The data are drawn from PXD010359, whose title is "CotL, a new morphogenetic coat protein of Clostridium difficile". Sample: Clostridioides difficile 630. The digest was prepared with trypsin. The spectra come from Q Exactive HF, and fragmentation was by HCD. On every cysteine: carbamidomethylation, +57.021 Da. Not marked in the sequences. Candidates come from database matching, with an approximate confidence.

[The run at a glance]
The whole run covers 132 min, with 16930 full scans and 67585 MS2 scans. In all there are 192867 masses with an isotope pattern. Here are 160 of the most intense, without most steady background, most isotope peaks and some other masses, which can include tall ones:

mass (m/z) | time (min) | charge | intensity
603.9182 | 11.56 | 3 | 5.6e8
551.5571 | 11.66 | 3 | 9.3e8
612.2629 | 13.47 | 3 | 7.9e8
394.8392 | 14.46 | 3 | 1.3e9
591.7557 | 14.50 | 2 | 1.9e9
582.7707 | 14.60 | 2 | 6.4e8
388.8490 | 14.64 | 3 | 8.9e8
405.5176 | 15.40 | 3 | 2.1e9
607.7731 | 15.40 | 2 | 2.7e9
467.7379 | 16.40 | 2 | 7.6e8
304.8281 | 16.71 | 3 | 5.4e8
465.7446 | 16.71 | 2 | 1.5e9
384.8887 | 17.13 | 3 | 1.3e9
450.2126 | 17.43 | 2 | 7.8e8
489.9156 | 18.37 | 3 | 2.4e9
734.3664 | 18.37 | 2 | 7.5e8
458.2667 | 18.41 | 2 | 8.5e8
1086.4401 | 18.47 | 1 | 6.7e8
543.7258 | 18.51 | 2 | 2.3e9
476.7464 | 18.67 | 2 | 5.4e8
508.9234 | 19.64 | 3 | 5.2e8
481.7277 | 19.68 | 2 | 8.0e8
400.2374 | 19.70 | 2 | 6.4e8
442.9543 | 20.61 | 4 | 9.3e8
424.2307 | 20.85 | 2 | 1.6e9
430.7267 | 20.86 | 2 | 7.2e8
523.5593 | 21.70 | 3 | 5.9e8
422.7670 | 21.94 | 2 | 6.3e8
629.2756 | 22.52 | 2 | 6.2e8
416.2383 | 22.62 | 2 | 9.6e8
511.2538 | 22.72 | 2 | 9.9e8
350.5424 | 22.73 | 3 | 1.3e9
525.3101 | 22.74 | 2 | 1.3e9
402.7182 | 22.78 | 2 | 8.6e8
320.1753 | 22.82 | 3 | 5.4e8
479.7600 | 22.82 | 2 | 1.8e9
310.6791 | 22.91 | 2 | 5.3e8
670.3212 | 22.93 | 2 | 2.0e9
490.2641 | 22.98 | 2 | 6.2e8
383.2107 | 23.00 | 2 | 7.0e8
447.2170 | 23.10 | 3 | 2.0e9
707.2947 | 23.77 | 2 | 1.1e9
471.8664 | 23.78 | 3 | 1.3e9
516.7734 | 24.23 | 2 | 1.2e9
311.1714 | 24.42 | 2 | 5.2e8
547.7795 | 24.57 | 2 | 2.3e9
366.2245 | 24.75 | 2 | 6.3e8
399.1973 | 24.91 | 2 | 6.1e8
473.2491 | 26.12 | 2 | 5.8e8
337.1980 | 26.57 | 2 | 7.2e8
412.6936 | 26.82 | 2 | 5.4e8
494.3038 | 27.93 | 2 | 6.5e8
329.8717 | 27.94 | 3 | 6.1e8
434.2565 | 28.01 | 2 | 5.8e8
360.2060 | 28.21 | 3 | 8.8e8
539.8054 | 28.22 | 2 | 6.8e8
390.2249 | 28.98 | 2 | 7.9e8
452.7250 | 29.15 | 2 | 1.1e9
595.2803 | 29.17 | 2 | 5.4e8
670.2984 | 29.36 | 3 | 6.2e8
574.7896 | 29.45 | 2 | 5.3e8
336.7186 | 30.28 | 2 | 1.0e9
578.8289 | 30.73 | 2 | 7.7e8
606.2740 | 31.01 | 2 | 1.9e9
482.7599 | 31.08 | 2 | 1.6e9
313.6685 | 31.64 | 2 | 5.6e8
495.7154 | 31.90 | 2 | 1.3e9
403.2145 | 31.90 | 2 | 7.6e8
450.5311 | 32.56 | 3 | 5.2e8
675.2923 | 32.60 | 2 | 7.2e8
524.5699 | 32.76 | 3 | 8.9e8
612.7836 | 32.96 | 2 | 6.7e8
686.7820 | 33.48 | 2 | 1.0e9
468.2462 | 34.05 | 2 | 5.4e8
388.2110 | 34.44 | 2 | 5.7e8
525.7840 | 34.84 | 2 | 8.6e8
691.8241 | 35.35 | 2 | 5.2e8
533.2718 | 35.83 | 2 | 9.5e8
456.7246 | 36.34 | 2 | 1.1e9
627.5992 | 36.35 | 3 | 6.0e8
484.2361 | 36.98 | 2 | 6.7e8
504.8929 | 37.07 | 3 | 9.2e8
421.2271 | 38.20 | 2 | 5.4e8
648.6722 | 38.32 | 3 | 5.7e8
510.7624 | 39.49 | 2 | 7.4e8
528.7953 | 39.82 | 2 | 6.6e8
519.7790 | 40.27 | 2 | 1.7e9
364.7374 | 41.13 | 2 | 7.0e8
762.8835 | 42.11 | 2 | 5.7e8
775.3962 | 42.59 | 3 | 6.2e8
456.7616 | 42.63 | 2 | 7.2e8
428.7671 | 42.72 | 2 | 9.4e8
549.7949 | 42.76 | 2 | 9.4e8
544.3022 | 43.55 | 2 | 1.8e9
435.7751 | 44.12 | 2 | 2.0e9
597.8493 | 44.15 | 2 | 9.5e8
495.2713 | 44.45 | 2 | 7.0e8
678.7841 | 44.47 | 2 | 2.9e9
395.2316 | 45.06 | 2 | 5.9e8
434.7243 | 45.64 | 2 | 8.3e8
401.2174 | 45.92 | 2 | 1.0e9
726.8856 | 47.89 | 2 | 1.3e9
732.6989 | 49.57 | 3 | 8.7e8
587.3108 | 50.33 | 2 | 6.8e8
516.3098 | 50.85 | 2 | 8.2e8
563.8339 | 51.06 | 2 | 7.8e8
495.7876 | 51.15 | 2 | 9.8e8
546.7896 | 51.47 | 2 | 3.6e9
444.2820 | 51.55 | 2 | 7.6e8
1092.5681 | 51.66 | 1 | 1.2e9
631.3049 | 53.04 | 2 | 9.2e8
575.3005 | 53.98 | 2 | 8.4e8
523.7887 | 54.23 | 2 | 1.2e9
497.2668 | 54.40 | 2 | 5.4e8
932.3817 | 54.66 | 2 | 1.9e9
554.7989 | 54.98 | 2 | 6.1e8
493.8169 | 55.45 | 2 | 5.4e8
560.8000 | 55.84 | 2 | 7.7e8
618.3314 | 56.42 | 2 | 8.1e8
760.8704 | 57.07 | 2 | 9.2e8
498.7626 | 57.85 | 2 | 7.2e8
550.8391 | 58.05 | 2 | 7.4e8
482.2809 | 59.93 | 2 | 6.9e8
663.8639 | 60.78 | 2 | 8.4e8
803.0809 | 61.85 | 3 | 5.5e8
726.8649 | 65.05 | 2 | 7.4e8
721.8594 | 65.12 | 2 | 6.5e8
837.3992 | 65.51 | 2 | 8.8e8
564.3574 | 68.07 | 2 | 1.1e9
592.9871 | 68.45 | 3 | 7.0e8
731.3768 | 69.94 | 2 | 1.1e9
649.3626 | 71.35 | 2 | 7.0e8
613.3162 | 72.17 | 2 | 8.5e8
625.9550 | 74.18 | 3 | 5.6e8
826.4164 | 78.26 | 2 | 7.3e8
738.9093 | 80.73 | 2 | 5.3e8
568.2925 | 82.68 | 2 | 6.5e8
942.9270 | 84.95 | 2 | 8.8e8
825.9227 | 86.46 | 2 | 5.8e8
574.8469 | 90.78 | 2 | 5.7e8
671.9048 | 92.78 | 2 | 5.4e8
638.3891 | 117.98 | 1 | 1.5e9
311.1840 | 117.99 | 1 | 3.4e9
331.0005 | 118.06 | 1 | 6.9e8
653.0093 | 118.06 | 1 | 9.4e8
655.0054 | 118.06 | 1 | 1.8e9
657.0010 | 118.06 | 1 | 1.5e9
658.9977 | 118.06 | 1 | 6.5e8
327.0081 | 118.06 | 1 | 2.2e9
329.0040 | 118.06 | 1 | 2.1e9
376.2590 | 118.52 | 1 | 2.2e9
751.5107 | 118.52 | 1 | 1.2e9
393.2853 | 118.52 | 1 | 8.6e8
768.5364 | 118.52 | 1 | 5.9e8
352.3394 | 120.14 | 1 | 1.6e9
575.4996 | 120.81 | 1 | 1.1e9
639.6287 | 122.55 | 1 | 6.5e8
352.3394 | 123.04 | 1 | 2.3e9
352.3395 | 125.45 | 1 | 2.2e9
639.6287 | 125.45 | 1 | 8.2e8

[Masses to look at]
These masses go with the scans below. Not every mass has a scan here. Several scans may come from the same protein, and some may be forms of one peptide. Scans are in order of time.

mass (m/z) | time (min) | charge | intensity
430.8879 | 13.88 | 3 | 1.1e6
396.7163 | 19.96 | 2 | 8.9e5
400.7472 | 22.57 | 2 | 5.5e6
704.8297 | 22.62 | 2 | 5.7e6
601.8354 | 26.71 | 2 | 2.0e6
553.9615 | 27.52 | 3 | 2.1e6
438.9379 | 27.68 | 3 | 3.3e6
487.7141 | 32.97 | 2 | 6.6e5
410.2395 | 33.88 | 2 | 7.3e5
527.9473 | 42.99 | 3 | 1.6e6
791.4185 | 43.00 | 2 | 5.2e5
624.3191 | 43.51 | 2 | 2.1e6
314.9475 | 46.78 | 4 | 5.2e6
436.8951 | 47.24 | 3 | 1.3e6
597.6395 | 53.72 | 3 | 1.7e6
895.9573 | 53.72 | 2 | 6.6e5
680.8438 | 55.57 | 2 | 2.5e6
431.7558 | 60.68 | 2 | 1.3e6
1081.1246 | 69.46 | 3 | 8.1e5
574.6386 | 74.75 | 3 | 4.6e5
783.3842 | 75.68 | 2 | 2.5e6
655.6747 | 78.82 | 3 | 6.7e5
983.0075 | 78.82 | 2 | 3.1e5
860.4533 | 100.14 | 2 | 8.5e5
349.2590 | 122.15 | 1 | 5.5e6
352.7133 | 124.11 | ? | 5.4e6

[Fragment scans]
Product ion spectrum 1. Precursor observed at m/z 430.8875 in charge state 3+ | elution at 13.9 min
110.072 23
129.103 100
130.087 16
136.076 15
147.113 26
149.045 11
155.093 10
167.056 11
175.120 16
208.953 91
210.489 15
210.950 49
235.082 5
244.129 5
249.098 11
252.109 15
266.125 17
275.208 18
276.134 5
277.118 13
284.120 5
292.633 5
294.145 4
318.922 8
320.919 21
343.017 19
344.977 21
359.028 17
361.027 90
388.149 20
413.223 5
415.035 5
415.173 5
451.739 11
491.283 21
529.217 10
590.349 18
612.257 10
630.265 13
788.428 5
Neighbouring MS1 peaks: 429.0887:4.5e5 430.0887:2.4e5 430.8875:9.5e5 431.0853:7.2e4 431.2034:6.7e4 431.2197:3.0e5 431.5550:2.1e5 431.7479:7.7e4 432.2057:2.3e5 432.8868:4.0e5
Peptide: NHYNTAVTDKK (secure)
Protein: Peptidase, U32 family (CD630_07030, Q189P9)
Assignments: 110.072 (imm(H)), 129.103 (y1-H2O), 130.087 (y1-NH3), 136.076 (imm(Y)), 147.113 (y1), 235.082 (b2-NH3), 252.109 (b2), 275.208 (y2), 415.173 (b3), 491.283 (y4), 529.217 (b4), 590.349 (y5), 612.257 (b5-H2O), 630.265 (b5)

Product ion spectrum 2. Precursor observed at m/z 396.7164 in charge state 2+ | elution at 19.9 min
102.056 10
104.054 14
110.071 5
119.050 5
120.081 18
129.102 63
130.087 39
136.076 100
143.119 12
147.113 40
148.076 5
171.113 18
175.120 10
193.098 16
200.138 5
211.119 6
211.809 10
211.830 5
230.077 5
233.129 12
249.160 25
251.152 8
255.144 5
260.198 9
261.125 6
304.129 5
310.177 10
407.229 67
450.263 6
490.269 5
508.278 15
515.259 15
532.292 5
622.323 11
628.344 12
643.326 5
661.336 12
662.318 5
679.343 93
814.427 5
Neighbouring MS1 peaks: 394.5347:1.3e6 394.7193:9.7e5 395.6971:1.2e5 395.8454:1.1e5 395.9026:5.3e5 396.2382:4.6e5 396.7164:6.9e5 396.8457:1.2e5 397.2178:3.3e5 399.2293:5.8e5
Peptide: LGNTPYK (secure)
Protein: Peptidase, U32 family (CD630_07030, Q189P9)
Assignments: 129.102 (y1-H2O), 130.087 (y1-NH3), 136.076 (imm(Y)), 143.119 (a2), 147.113 (y1), 171.113 (b2), 233.129 (internal PY-CO), 261.125 (internal PY), 310.177 (y2), 407.229 (y3), 490.269 (y4-H2O), 508.278 (y4), 622.323 (y5), 661.336 (y6-H2O), 662.318 (y6-NH3), 679.343 (y6)

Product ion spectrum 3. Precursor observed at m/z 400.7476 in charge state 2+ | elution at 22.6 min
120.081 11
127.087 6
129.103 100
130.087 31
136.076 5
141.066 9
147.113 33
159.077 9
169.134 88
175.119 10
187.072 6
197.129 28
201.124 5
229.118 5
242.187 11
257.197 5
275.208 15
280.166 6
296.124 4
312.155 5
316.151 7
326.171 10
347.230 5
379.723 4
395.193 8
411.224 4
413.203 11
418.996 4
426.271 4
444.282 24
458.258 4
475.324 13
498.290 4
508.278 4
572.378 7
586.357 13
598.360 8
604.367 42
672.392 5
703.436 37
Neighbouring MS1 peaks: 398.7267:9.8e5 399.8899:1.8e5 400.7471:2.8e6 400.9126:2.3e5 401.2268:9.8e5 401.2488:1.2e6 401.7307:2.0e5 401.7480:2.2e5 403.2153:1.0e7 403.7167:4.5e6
Peptide: KLDTVPK (favoured) or KLPDSIK (outside chance)
Protein: Peptidase, U32 family (CD630_07030, Q189P9), if the peptide is right
Assignments (first sequence): 129.103 (y1-H2O), 130.087 (y1-NH3), 147.113 (y1), 242.187 (b2), 426.271 (y4-H2O), 444.282 (y4), 458.258 (b4), 672.392 (y6)

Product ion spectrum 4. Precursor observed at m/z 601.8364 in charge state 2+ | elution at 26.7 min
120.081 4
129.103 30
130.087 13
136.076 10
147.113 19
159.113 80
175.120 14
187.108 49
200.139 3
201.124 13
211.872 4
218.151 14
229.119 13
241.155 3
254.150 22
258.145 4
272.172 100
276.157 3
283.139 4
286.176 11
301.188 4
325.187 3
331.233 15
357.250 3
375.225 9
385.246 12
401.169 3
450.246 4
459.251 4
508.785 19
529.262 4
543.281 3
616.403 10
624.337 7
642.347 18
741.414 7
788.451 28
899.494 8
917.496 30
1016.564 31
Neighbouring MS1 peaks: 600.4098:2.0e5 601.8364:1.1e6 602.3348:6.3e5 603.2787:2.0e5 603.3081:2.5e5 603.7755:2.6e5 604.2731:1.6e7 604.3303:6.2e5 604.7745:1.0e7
Peptide: SVVEGDKIVEK (secure)
Protein: Peptidase, U32 family (CD630_07030, Q189P9)
Assignments: 129.103 (y1-H2O), 130.087 (y1-NH3), 147.113 (y1), 159.113 (a2), 187.108 (b2), 201.124 (internal VE-CO), 229.119 (internal VE), 258.145 (y2-H2O), 276.157 (y2), 286.176 (b3), 375.225 (y3), 401.169 (internal VEGD), 450.246 (y8-H2O++), 459.251 (y8++), 508.785 (y9++), 616.403 (y5), 788.451 (y7), 917.496 (y8), 1016.564 (y9)

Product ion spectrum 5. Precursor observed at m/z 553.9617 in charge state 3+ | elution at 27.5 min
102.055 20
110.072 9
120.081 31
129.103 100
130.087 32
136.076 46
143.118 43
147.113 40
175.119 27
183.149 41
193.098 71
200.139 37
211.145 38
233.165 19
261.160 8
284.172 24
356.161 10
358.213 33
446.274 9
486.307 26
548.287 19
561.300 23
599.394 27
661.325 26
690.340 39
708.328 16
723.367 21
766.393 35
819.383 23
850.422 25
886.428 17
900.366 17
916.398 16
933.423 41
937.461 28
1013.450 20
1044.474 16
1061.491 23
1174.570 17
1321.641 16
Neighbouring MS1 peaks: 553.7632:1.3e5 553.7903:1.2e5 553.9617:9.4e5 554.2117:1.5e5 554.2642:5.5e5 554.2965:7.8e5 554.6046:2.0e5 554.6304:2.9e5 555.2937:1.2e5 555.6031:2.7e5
Peptide: KPLFIQNEEEREK (secure)
Protein: ATP-dependent helicase/nuclease subunit A (addA, Q18AN9)
Assignments: 102.055 (imm(E)), 120.081 (imm(F)), 129.103 (y1-H2O), 130.087 (y1-NH3), 147.113 (y1), 358.213 (internal PLF), 486.307 (b4), 548.287 (prec-NH3+++), 561.300 (y4), 599.394 (b5), 661.325 (y10++), 690.340 (y5), 766.393 (y12++), 819.383 (y6), 916.398 (y7-NH3), 933.423 (y7), 1061.491 (y8), 1174.570 (y9), 1321.641 (y10)

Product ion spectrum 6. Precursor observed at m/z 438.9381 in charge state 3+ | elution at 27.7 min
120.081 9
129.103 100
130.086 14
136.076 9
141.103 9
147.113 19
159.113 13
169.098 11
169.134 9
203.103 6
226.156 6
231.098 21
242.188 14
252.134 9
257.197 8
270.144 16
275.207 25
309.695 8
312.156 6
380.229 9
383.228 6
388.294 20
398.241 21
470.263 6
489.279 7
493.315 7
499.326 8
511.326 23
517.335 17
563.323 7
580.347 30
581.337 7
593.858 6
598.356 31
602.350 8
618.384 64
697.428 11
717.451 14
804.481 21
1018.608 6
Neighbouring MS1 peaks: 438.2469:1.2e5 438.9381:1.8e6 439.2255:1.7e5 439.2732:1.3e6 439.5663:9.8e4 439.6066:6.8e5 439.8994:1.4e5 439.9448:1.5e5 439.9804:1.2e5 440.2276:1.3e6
Peptide: KPATISVTEIKK (secure)
Protein: ATP-dependent helicase/nuclease subunit A (addA, Q18AN9)
Assignments: 129.103 (y1-H2O), 130.086 (y1-NH3), 141.103 (internal PA-CO), 147.113 (y1), 169.098 (internal PA), 203.103 (internal TE-CO), 226.156 (b2), 231.098 (internal TE), 242.188 (internal IK), 252.134 (internal PAT-H2O), 257.197 (y2-H2O), 270.144 (internal PAT), 275.207 (y2), 309.695 (y5++), 380.229 (b4-H2O), 383.228 (internal PATI), 388.294 (y3), 398.241 (b4), 470.263 (internal PATIS), 493.315 (b5-H2O), 499.326 (y4-H2O), 511.326 (b5), 517.335 (y4), 580.347 (b6-H2O), 581.337 (b6-NH3), 593.858 (y11++), 598.356 (b6), 618.384 (y5), 697.428 (b7), 717.451 (y6), 804.481 (y7), 1018.608 (y9)

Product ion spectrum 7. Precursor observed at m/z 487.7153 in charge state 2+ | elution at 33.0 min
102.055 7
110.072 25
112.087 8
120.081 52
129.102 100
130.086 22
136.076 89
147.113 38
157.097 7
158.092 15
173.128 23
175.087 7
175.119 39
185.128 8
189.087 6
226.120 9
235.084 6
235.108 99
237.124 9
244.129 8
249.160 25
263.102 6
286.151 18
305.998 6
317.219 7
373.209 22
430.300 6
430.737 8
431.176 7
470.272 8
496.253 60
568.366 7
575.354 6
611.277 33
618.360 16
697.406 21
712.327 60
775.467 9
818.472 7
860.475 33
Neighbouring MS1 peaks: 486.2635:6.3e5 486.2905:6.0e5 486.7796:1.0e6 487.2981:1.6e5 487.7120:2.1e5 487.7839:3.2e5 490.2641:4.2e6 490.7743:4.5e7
Peptide: DFTDASYR (secure)
Protein: Peptidase, U32 family (CD630_07030, Q189P9)
Assignments: 112.087 (imm(R-NH3)), 120.081 (imm(F)), 136.076 (imm(Y)), 158.092 (y1-NH3), 175.119 (y1), 235.108 (a2), 263.102 (b2), 496.253 (y4), 611.277 (y5), 712.327 (y6)

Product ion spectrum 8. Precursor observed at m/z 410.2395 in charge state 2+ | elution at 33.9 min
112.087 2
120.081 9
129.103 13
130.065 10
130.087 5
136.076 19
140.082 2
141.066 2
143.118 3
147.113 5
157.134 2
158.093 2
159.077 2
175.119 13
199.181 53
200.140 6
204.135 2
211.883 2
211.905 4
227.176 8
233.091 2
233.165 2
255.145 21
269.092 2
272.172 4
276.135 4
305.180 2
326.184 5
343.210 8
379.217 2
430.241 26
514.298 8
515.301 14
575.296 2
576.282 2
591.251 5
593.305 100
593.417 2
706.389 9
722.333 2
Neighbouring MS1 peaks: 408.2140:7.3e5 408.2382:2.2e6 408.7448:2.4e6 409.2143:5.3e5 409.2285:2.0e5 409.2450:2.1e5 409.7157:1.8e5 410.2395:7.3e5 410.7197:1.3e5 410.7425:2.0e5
Peptide: LIYSAPR (secure)
Protein: Peptidase, U32 family (CD630_07030, Q189P9)
Assignments: 112.087 (imm(R-NH3)), 136.076 (imm(Y)), 141.066 (internal SA-H2O), 158.093 (y1-NH3), 159.077 (internal SA), 175.119 (y1), 199.181 (a2), 227.176 (b2), 255.145 (y2-NH3), 272.172 (y2), 326.184 (y3-NH3), 343.210 (y3), 430.241 (y4), 575.296 (y5-H2O), 576.282 (y5-NH3), 593.305 (y5), 706.389 (y6)

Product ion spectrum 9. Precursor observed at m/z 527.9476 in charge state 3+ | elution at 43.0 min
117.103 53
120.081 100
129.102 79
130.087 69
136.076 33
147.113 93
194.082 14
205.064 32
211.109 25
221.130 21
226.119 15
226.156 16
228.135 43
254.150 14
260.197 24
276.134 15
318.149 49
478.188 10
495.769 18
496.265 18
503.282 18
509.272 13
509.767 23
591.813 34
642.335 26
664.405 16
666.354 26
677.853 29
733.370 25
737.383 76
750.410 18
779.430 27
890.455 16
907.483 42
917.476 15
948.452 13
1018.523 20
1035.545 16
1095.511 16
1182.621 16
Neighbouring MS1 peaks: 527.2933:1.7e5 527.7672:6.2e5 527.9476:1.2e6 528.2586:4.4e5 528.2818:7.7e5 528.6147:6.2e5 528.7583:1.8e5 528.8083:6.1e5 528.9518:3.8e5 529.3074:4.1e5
Peptide: VQATFQQDKEFIK (secure)
Protein: Peptidase, U32 family (CD630_07030, Q189P9)
Assignments: 120.081 (imm(F)), 129.102 (y1-H2O), 130.087 (y1-NH3), 147.113 (y1), 211.109 (b2-NH3), 228.135 (b2), 260.197 (y2), 276.134 (internal FQ), 509.272 (y8-H2O++), 509.767 (y8-NH3++), 591.813 (y9++), 642.335 (y10++), 664.405 (y5), 677.853 (y11++), 733.370 (y12-NH3++), 779.430 (y6), 890.455 (y7-NH3), 907.483 (y7), 1018.523 (y8-NH3), 1035.545 (y8), 1182.621 (y9)

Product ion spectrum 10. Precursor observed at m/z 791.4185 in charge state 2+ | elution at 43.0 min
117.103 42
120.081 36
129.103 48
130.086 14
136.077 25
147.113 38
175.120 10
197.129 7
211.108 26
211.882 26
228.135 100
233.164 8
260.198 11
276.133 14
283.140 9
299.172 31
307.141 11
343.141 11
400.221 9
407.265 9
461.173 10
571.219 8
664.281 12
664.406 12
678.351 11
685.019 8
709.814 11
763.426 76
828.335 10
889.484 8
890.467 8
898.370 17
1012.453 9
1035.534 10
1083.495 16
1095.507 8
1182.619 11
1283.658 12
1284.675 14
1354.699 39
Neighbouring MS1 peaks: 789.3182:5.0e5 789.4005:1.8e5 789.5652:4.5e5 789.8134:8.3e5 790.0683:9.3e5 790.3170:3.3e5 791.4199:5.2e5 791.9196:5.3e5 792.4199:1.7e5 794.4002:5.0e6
Same neutral mass as scan 9, at another charge and at about the same time. Shared peaks include that scan's b2, y1, y2, y5, y8 and y9.
Peptide: VQATFQQDKEFIK (secure)
Protein: Peptidase, U32 family (CD630_07030, Q189P9)
Assignments: 120.081 (imm(F)), 129.103 (y1-H2O), 130.086 (y1-NH3), 147.113 (y1), 211.108 (b2-NH3), 228.135 (b2), 260.198 (y2), 276.133 (internal FQ), 299.172 (b3), 400.221 (b4), 407.265 (y3), 664.406 (y5), 889.484 (y7-H2O), 890.467 (y7-NH3), 1035.534 (y8), 1182.619 (y9), 1283.658 (y10), 1354.699 (y11)

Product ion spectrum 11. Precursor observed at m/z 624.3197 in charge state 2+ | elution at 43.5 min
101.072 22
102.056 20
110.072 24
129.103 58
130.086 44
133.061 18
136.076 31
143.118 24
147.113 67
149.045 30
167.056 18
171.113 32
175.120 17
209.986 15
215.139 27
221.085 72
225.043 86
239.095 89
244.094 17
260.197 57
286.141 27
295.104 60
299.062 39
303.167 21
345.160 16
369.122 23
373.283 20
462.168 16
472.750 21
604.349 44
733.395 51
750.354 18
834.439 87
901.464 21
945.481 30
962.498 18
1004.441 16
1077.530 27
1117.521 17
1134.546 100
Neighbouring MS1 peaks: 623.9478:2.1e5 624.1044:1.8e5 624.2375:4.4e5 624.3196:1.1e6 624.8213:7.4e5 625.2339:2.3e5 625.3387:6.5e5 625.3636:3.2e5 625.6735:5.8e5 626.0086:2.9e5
Peptide: IGDQTECAILK (secure)
Protein: ATP-dependent helicase/nuclease subunit A (addA, Q18AN9)
Assignments: 101.072 (imm(Q)), 102.056 (imm(E)), 129.103 (y1-H2O), 130.086 (y1-NH3), 143.118 (a2), 147.113 (y1), 171.113 (b2), 244.094 (internal DQ), 260.197 (y2), 286.141 (b3), 345.160 (internal CAI), 373.283 (y3), 462.168 (internal TECA), 472.750 (y8-H2O++), 604.349 (y5), 733.395 (y6), 834.439 (y7), 962.498 (y8), 1077.530 (y9), 1117.521 (y10-NH3), 1134.546 (y10)

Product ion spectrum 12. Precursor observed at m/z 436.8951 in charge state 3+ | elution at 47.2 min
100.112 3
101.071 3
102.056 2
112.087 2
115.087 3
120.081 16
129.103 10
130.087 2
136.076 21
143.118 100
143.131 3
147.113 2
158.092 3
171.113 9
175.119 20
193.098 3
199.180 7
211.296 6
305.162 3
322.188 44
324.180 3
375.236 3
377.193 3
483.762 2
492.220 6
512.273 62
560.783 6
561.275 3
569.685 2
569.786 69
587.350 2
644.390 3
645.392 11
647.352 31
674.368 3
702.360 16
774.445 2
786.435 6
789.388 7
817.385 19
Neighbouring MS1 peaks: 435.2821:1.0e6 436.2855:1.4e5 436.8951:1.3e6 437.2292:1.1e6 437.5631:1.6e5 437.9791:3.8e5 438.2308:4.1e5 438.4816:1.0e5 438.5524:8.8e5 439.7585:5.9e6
Peptide: GIDGYRPVEFR (secure)
Protein: ATP-dependent helicase/nuclease subunit A (addA, Q18AN9)
Assignments: 102.056 (imm(E)), 112.087 (imm(R-NH3)), 120.081 (imm(F)), 136.076 (imm(Y)), 143.118 (a2), 158.092 (y1-NH3), 171.113 (b2), 175.119 (y1), 305.162 (y2-NH3), 322.188 (y2), 324.180 (y5++), 377.193 (internal GYR), 483.762 (y7++), 492.220 (internal DGYR), 512.273 (y8++), 560.783 (y9-H2O++), 561.275 (y9-NH3++), 569.786 (y9++), 647.352 (y5)

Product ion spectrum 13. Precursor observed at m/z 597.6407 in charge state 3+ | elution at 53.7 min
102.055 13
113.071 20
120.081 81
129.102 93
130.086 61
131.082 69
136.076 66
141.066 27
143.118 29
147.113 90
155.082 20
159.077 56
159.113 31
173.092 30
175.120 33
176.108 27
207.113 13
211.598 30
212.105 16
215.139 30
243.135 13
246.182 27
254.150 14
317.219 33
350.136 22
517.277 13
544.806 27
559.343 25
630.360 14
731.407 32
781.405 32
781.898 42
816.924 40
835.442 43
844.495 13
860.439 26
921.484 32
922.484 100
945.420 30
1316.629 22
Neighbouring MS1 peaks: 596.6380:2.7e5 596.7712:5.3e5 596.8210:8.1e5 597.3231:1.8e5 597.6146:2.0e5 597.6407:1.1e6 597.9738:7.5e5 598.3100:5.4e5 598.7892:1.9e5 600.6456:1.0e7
Peptide: ASANNFDRNELIEAVK (probable)
Protein: Peptidase, U32 family (CD630_07030, Q189P9)
Assignments: 102.055 (imm(E)), 120.081 (imm(F)), 129.102 (y1-H2O), 130.086 (y1-NH3), 131.082 (a2), 141.066 (b2-H2O), 147.113 (y1), 159.077 (b2), 159.113 (y3++), 212.105 (b3-H2O), 215.139 (internal EL-CO), 243.135 (internal EL), 246.182 (y2), 317.219 (y3), 559.343 (y5), 781.405 (y13++), 816.924 (y14++), 860.439 (y15++)

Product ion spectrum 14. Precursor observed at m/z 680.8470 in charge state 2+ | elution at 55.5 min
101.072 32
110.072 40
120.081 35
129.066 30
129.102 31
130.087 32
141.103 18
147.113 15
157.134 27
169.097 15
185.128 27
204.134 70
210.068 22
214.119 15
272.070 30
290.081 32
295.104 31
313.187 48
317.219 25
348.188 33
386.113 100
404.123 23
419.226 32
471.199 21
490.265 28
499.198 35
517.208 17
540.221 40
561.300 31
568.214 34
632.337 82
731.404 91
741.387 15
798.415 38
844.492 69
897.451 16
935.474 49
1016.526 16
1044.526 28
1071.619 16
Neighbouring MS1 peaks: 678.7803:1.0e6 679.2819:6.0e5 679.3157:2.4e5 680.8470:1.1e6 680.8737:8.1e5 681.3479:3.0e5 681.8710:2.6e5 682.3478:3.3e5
Peptide: ECNLLVAAAAGSGK (secure)
Protein: ATP-dependent helicase/nuclease subunit A (addA, Q18AN9)
Assignments: 101.072 (internal AG-CO), 129.066 (internal AG), 129.102 (y1-H2O), 130.087 (y1-NH3), 147.113 (y1), 204.134 (y2), 214.119 (internal AAA), 272.070 (b2-H2O), 290.081 (b2), 313.187 (internal VAAA), 348.188 (y4), 386.113 (b3-H2O), 404.123 (b3), 419.226 (y5), 490.265 (y6), 499.198 (b4-H2O), 517.208 (b4), 561.300 (y7), 632.337 (y8), 731.404 (y9), 844.492 (y10), 1071.619 (y12)

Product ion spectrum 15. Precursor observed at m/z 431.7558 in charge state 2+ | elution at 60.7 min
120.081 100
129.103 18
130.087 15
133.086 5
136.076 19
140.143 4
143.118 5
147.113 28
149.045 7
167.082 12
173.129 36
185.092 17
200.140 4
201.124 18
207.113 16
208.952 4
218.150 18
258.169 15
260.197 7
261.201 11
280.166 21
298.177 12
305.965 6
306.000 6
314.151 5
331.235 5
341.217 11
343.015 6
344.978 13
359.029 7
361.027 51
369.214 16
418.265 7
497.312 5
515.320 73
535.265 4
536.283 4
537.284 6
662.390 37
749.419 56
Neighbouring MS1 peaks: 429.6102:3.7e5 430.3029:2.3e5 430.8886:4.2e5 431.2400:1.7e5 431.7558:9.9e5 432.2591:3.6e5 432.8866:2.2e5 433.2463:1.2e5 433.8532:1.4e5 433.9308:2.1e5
Peptide: ISFPSIAK (secure)
Protein: ATP-dependent helicase/nuclease subunit A (addA, Q18AN9)
Assignments: 120.081 (imm(F)), 129.103 (y1-H2O), 130.087 (y1-NH3), 147.113 (y1), 167.082 (internal PS-H2O), 173.129 (a2), 185.092 (internal PS), 200.140 (y2-H2O), 201.124 (b2), 218.150 (y2), 280.166 (internal PSI-H2O), 298.177 (internal PSI), 331.235 (y3), 369.214 (internal PSIA), 418.265 (y4), 497.312 (y5-H2O), 515.320 (y5), 662.390 (y6), 749.419 (y7)

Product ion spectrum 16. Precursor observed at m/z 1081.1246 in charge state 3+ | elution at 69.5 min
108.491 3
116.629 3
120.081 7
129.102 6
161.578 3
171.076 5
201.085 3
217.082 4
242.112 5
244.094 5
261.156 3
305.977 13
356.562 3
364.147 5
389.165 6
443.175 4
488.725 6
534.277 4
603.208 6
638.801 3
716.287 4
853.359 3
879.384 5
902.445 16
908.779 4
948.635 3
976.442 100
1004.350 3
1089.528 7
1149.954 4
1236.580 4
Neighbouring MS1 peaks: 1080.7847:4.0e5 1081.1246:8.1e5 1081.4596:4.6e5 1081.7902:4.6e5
Peptide: STAEYDGFTDSQNENESEFIPSEECINK selected as M+1 (probable)
Protein: ATP-dependent helicase/nuclease subunit A (addA, Q18AN9)
Assignments: 120.081 (imm(F)), 129.102 (y1-H2O), 171.076 (b2-H2O), 201.085 (internal AE), 217.082 (internal TD), 242.112 (b3-H2O), 244.094 (internal NE), 261.156 (y2), 389.165 (b4), 443.175 (internal PSEE), 488.725 (y8++), 534.277 (y4), 603.208 (internal PSEEC), 879.384 (y7), 976.442 (y8), 1089.528 (y9), 1236.580 (y10)

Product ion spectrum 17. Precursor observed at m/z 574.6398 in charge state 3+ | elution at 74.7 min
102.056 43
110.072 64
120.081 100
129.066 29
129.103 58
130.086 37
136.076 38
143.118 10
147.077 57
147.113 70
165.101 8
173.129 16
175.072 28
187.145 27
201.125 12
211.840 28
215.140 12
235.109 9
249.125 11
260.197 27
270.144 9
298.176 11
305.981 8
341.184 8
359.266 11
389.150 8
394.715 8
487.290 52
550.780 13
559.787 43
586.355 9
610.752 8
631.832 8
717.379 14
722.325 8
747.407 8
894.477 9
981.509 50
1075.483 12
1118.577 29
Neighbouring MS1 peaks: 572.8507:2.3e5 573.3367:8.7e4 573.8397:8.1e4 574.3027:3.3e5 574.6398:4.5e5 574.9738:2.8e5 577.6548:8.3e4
Peptide: SSITTIHSFCLDVIK selected as M+1 (secure)
Protein: ATP-dependent helicase/nuclease subunit A (addA, Q18AN9)
Assignments: 110.072 (imm(H)), 120.081 (imm(F)), 129.103 (y1-H2O), 130.086 (y1-NH3), 147.077 (a2), 147.113 (y1), 173.129 (internal SI-CO), 175.072 (b2), 187.145 (internal IT-CO), 201.125 (internal SI), 215.140 (internal IT), 235.109 (internal SF), 260.197 (y2), 270.144 (b3-H2O), 359.266 (y3), 389.150 (internal CLD), 550.780 (y9-H2O++), 559.787 (y9++), 717.379 (y12++), 747.407 (y6), 894.477 (y7), 981.509 (y8), 1118.577 (y9)

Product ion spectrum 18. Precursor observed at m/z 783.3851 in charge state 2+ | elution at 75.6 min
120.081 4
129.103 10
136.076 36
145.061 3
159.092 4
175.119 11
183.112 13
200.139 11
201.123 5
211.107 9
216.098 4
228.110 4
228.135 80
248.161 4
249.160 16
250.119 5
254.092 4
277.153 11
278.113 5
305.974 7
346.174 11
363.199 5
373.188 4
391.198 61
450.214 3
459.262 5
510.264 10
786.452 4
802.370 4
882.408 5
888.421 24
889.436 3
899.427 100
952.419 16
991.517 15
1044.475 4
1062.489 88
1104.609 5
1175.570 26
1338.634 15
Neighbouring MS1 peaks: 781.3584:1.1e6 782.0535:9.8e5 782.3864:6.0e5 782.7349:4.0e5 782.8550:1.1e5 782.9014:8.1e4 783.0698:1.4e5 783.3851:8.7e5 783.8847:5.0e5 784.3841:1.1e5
Peptide: LNYIYPYEFSTR (secure)
Protein: ATP-dependent helicase/nuclease subunit A (addA, Q18AN9)
Assignments: 120.081 (imm(F)), 136.076 (imm(Y)), 175.119 (y1), 200.139 (a2), 211.107 (b2-NH3), 228.135 (b2), 249.160 (internal YI-CO), 250.119 (internal NY-CO), 277.153 (internal YI), 278.113 (internal NY), 346.174 (y3-NH3), 363.199 (y3), 373.188 (b3-H2O), 391.198 (b3), 450.214 (y7++), 510.264 (y4), 802.370 (y6), 882.408 (y7-NH3), 899.427 (y7), 1044.475 (y8-H2O), 1062.489 (y8), 1175.570 (y9), 1338.634 (y10)

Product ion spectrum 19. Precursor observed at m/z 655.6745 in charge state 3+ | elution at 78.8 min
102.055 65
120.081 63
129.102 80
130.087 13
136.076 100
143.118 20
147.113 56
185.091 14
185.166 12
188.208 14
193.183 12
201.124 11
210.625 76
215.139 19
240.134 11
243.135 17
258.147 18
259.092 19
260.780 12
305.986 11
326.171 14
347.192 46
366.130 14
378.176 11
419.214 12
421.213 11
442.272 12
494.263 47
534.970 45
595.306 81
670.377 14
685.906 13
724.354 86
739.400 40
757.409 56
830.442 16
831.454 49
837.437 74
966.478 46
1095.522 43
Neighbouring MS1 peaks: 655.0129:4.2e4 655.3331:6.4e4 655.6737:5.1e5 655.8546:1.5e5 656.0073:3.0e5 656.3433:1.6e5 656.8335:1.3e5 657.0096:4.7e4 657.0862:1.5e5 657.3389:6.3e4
Peptide: ALKEVESIEELETFAEK (secure)
Protein: ATP-dependent helicase/nuclease subunit A (addA, Q18AN9)
Assignments: 102.055 (imm(E)), 120.081 (imm(F)), 129.102 (y1-H2O), 130.087 (y1-NH3), 147.113 (y1), 201.124 (internal SI), 215.139 (internal IE-CO), 243.135 (internal IE), 258.147 (y2-H2O), 259.092 (internal EE), 347.192 (y3), 494.263 (y4), 595.306 (y5), 670.377 (b6), 724.354 (y6), 739.400 (b7-H2O), 757.409 (b7), 837.437 (y7), 966.478 (y8), 1095.522 (y9)

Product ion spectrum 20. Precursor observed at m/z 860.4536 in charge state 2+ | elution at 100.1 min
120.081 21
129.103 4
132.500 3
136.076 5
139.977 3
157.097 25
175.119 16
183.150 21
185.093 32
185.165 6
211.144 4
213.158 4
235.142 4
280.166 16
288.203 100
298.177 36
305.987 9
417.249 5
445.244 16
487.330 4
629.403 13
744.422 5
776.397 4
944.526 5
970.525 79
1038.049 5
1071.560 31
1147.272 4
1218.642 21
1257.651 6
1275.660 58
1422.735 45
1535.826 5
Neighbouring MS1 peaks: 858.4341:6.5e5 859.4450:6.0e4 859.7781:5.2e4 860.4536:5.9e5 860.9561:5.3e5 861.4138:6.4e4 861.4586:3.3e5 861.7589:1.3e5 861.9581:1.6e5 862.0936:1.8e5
Peptide: SPIFGFTPEDLIDIR (secure)
Protein: ATP-dependent helicase/nuclease subunit A (addA, Q18AN9)
Assignments: 120.081 (imm(F)), 157.097 (a2), 175.119 (y1), 183.150 (internal PI-CO), 185.093 (b2), 211.144 (internal PI), 280.166 (b3-H2O), 288.203 (y2), 298.177 (b3), 417.249 (a4), 445.244 (b4), 629.403 (y5), 744.422 (y6), 970.525 (y8), 1071.560 (y9), 1218.642 (y10), 1257.651 (y11-H2O), 1275.660 (y11), 1422.735 (y12), 1535.826 (y13)

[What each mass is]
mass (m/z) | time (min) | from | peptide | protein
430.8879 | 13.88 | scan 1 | NHYNTAVTDKK | Peptidase, U32 family (Q189P9)
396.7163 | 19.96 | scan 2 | LGNTPYK | Peptidase, U32 family (Q189P9)
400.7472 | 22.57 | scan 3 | KLDTVPK (uncertain) | Peptidase, U32 family (Q189P9), if the peptide is right
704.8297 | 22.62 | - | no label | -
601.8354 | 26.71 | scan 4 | SVVEGDKIVEK | Peptidase, U32 family (Q189P9)
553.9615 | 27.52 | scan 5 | KPLFIQNEEEREK | addA
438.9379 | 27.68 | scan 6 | KPATISVTEIKK | addA
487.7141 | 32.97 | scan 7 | DFTDASYR | Peptidase, U32 family (Q189P9)
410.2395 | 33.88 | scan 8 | LIYSAPR | Peptidase, U32 family (Q189P9)
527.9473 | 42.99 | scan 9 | VQATFQQDKEFIK | Peptidase, U32 family (Q189P9)
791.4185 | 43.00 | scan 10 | VQATFQQDKEFIK | Peptidase, U32 family (Q189P9)
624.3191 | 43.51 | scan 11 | IGDQTECAILK | addA
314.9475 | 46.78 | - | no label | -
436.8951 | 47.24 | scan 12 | GIDGYRPVEFR | addA
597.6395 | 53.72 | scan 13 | ASANNFDRNELIEAVK | Peptidase, U32 family (Q189P9)
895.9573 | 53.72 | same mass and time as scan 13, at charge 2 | ASANNFDRNELIEAVK | Peptidase, U32 family (Q189P9)
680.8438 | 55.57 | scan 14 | ECNLLVAAAAGSGK | addA
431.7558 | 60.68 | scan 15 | ISFPSIAK | addA
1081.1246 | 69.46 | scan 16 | STAEYDGFTDSQNENESEFIPSEECINK selected as M+1 | addA
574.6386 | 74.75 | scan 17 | SSITTIHSFCLDVIK selected as M+1 | addA
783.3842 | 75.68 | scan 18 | LNYIYPYEFSTR | addA
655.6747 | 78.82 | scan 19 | ALKEVESIEELETFAEK | addA
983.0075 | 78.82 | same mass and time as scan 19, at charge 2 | ALKEVESIEELETFAEK | addA
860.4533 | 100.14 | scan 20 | SPIFGFTPEDLIDIR | addA
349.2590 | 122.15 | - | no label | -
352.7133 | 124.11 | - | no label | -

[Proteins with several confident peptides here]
- Scans 1, 2, 4, 7, 8, 9, 10 and 13: 7 peptides of Peptidase, U32 family (CD630_07030, Q189P9). These scans cover residues 38-53, 396-408, 435-445, 463-469, 625-642 and 770-777 of its 866 residues. Scan 3 may belong here too.
- Scans 5, 6, 11, 12, 14, 15, 16, 17, 18, 19 and 20: 11 peptides of ATP-dependent helicase/nuclease subunit A (addA, Q18AN9). These scans cover residues 18-31, 99-113, 127-137, 235-251, 600-610, 676-690, 704-731, 882-889, 1038-1061 and 1083-1095 of its 1275 residues.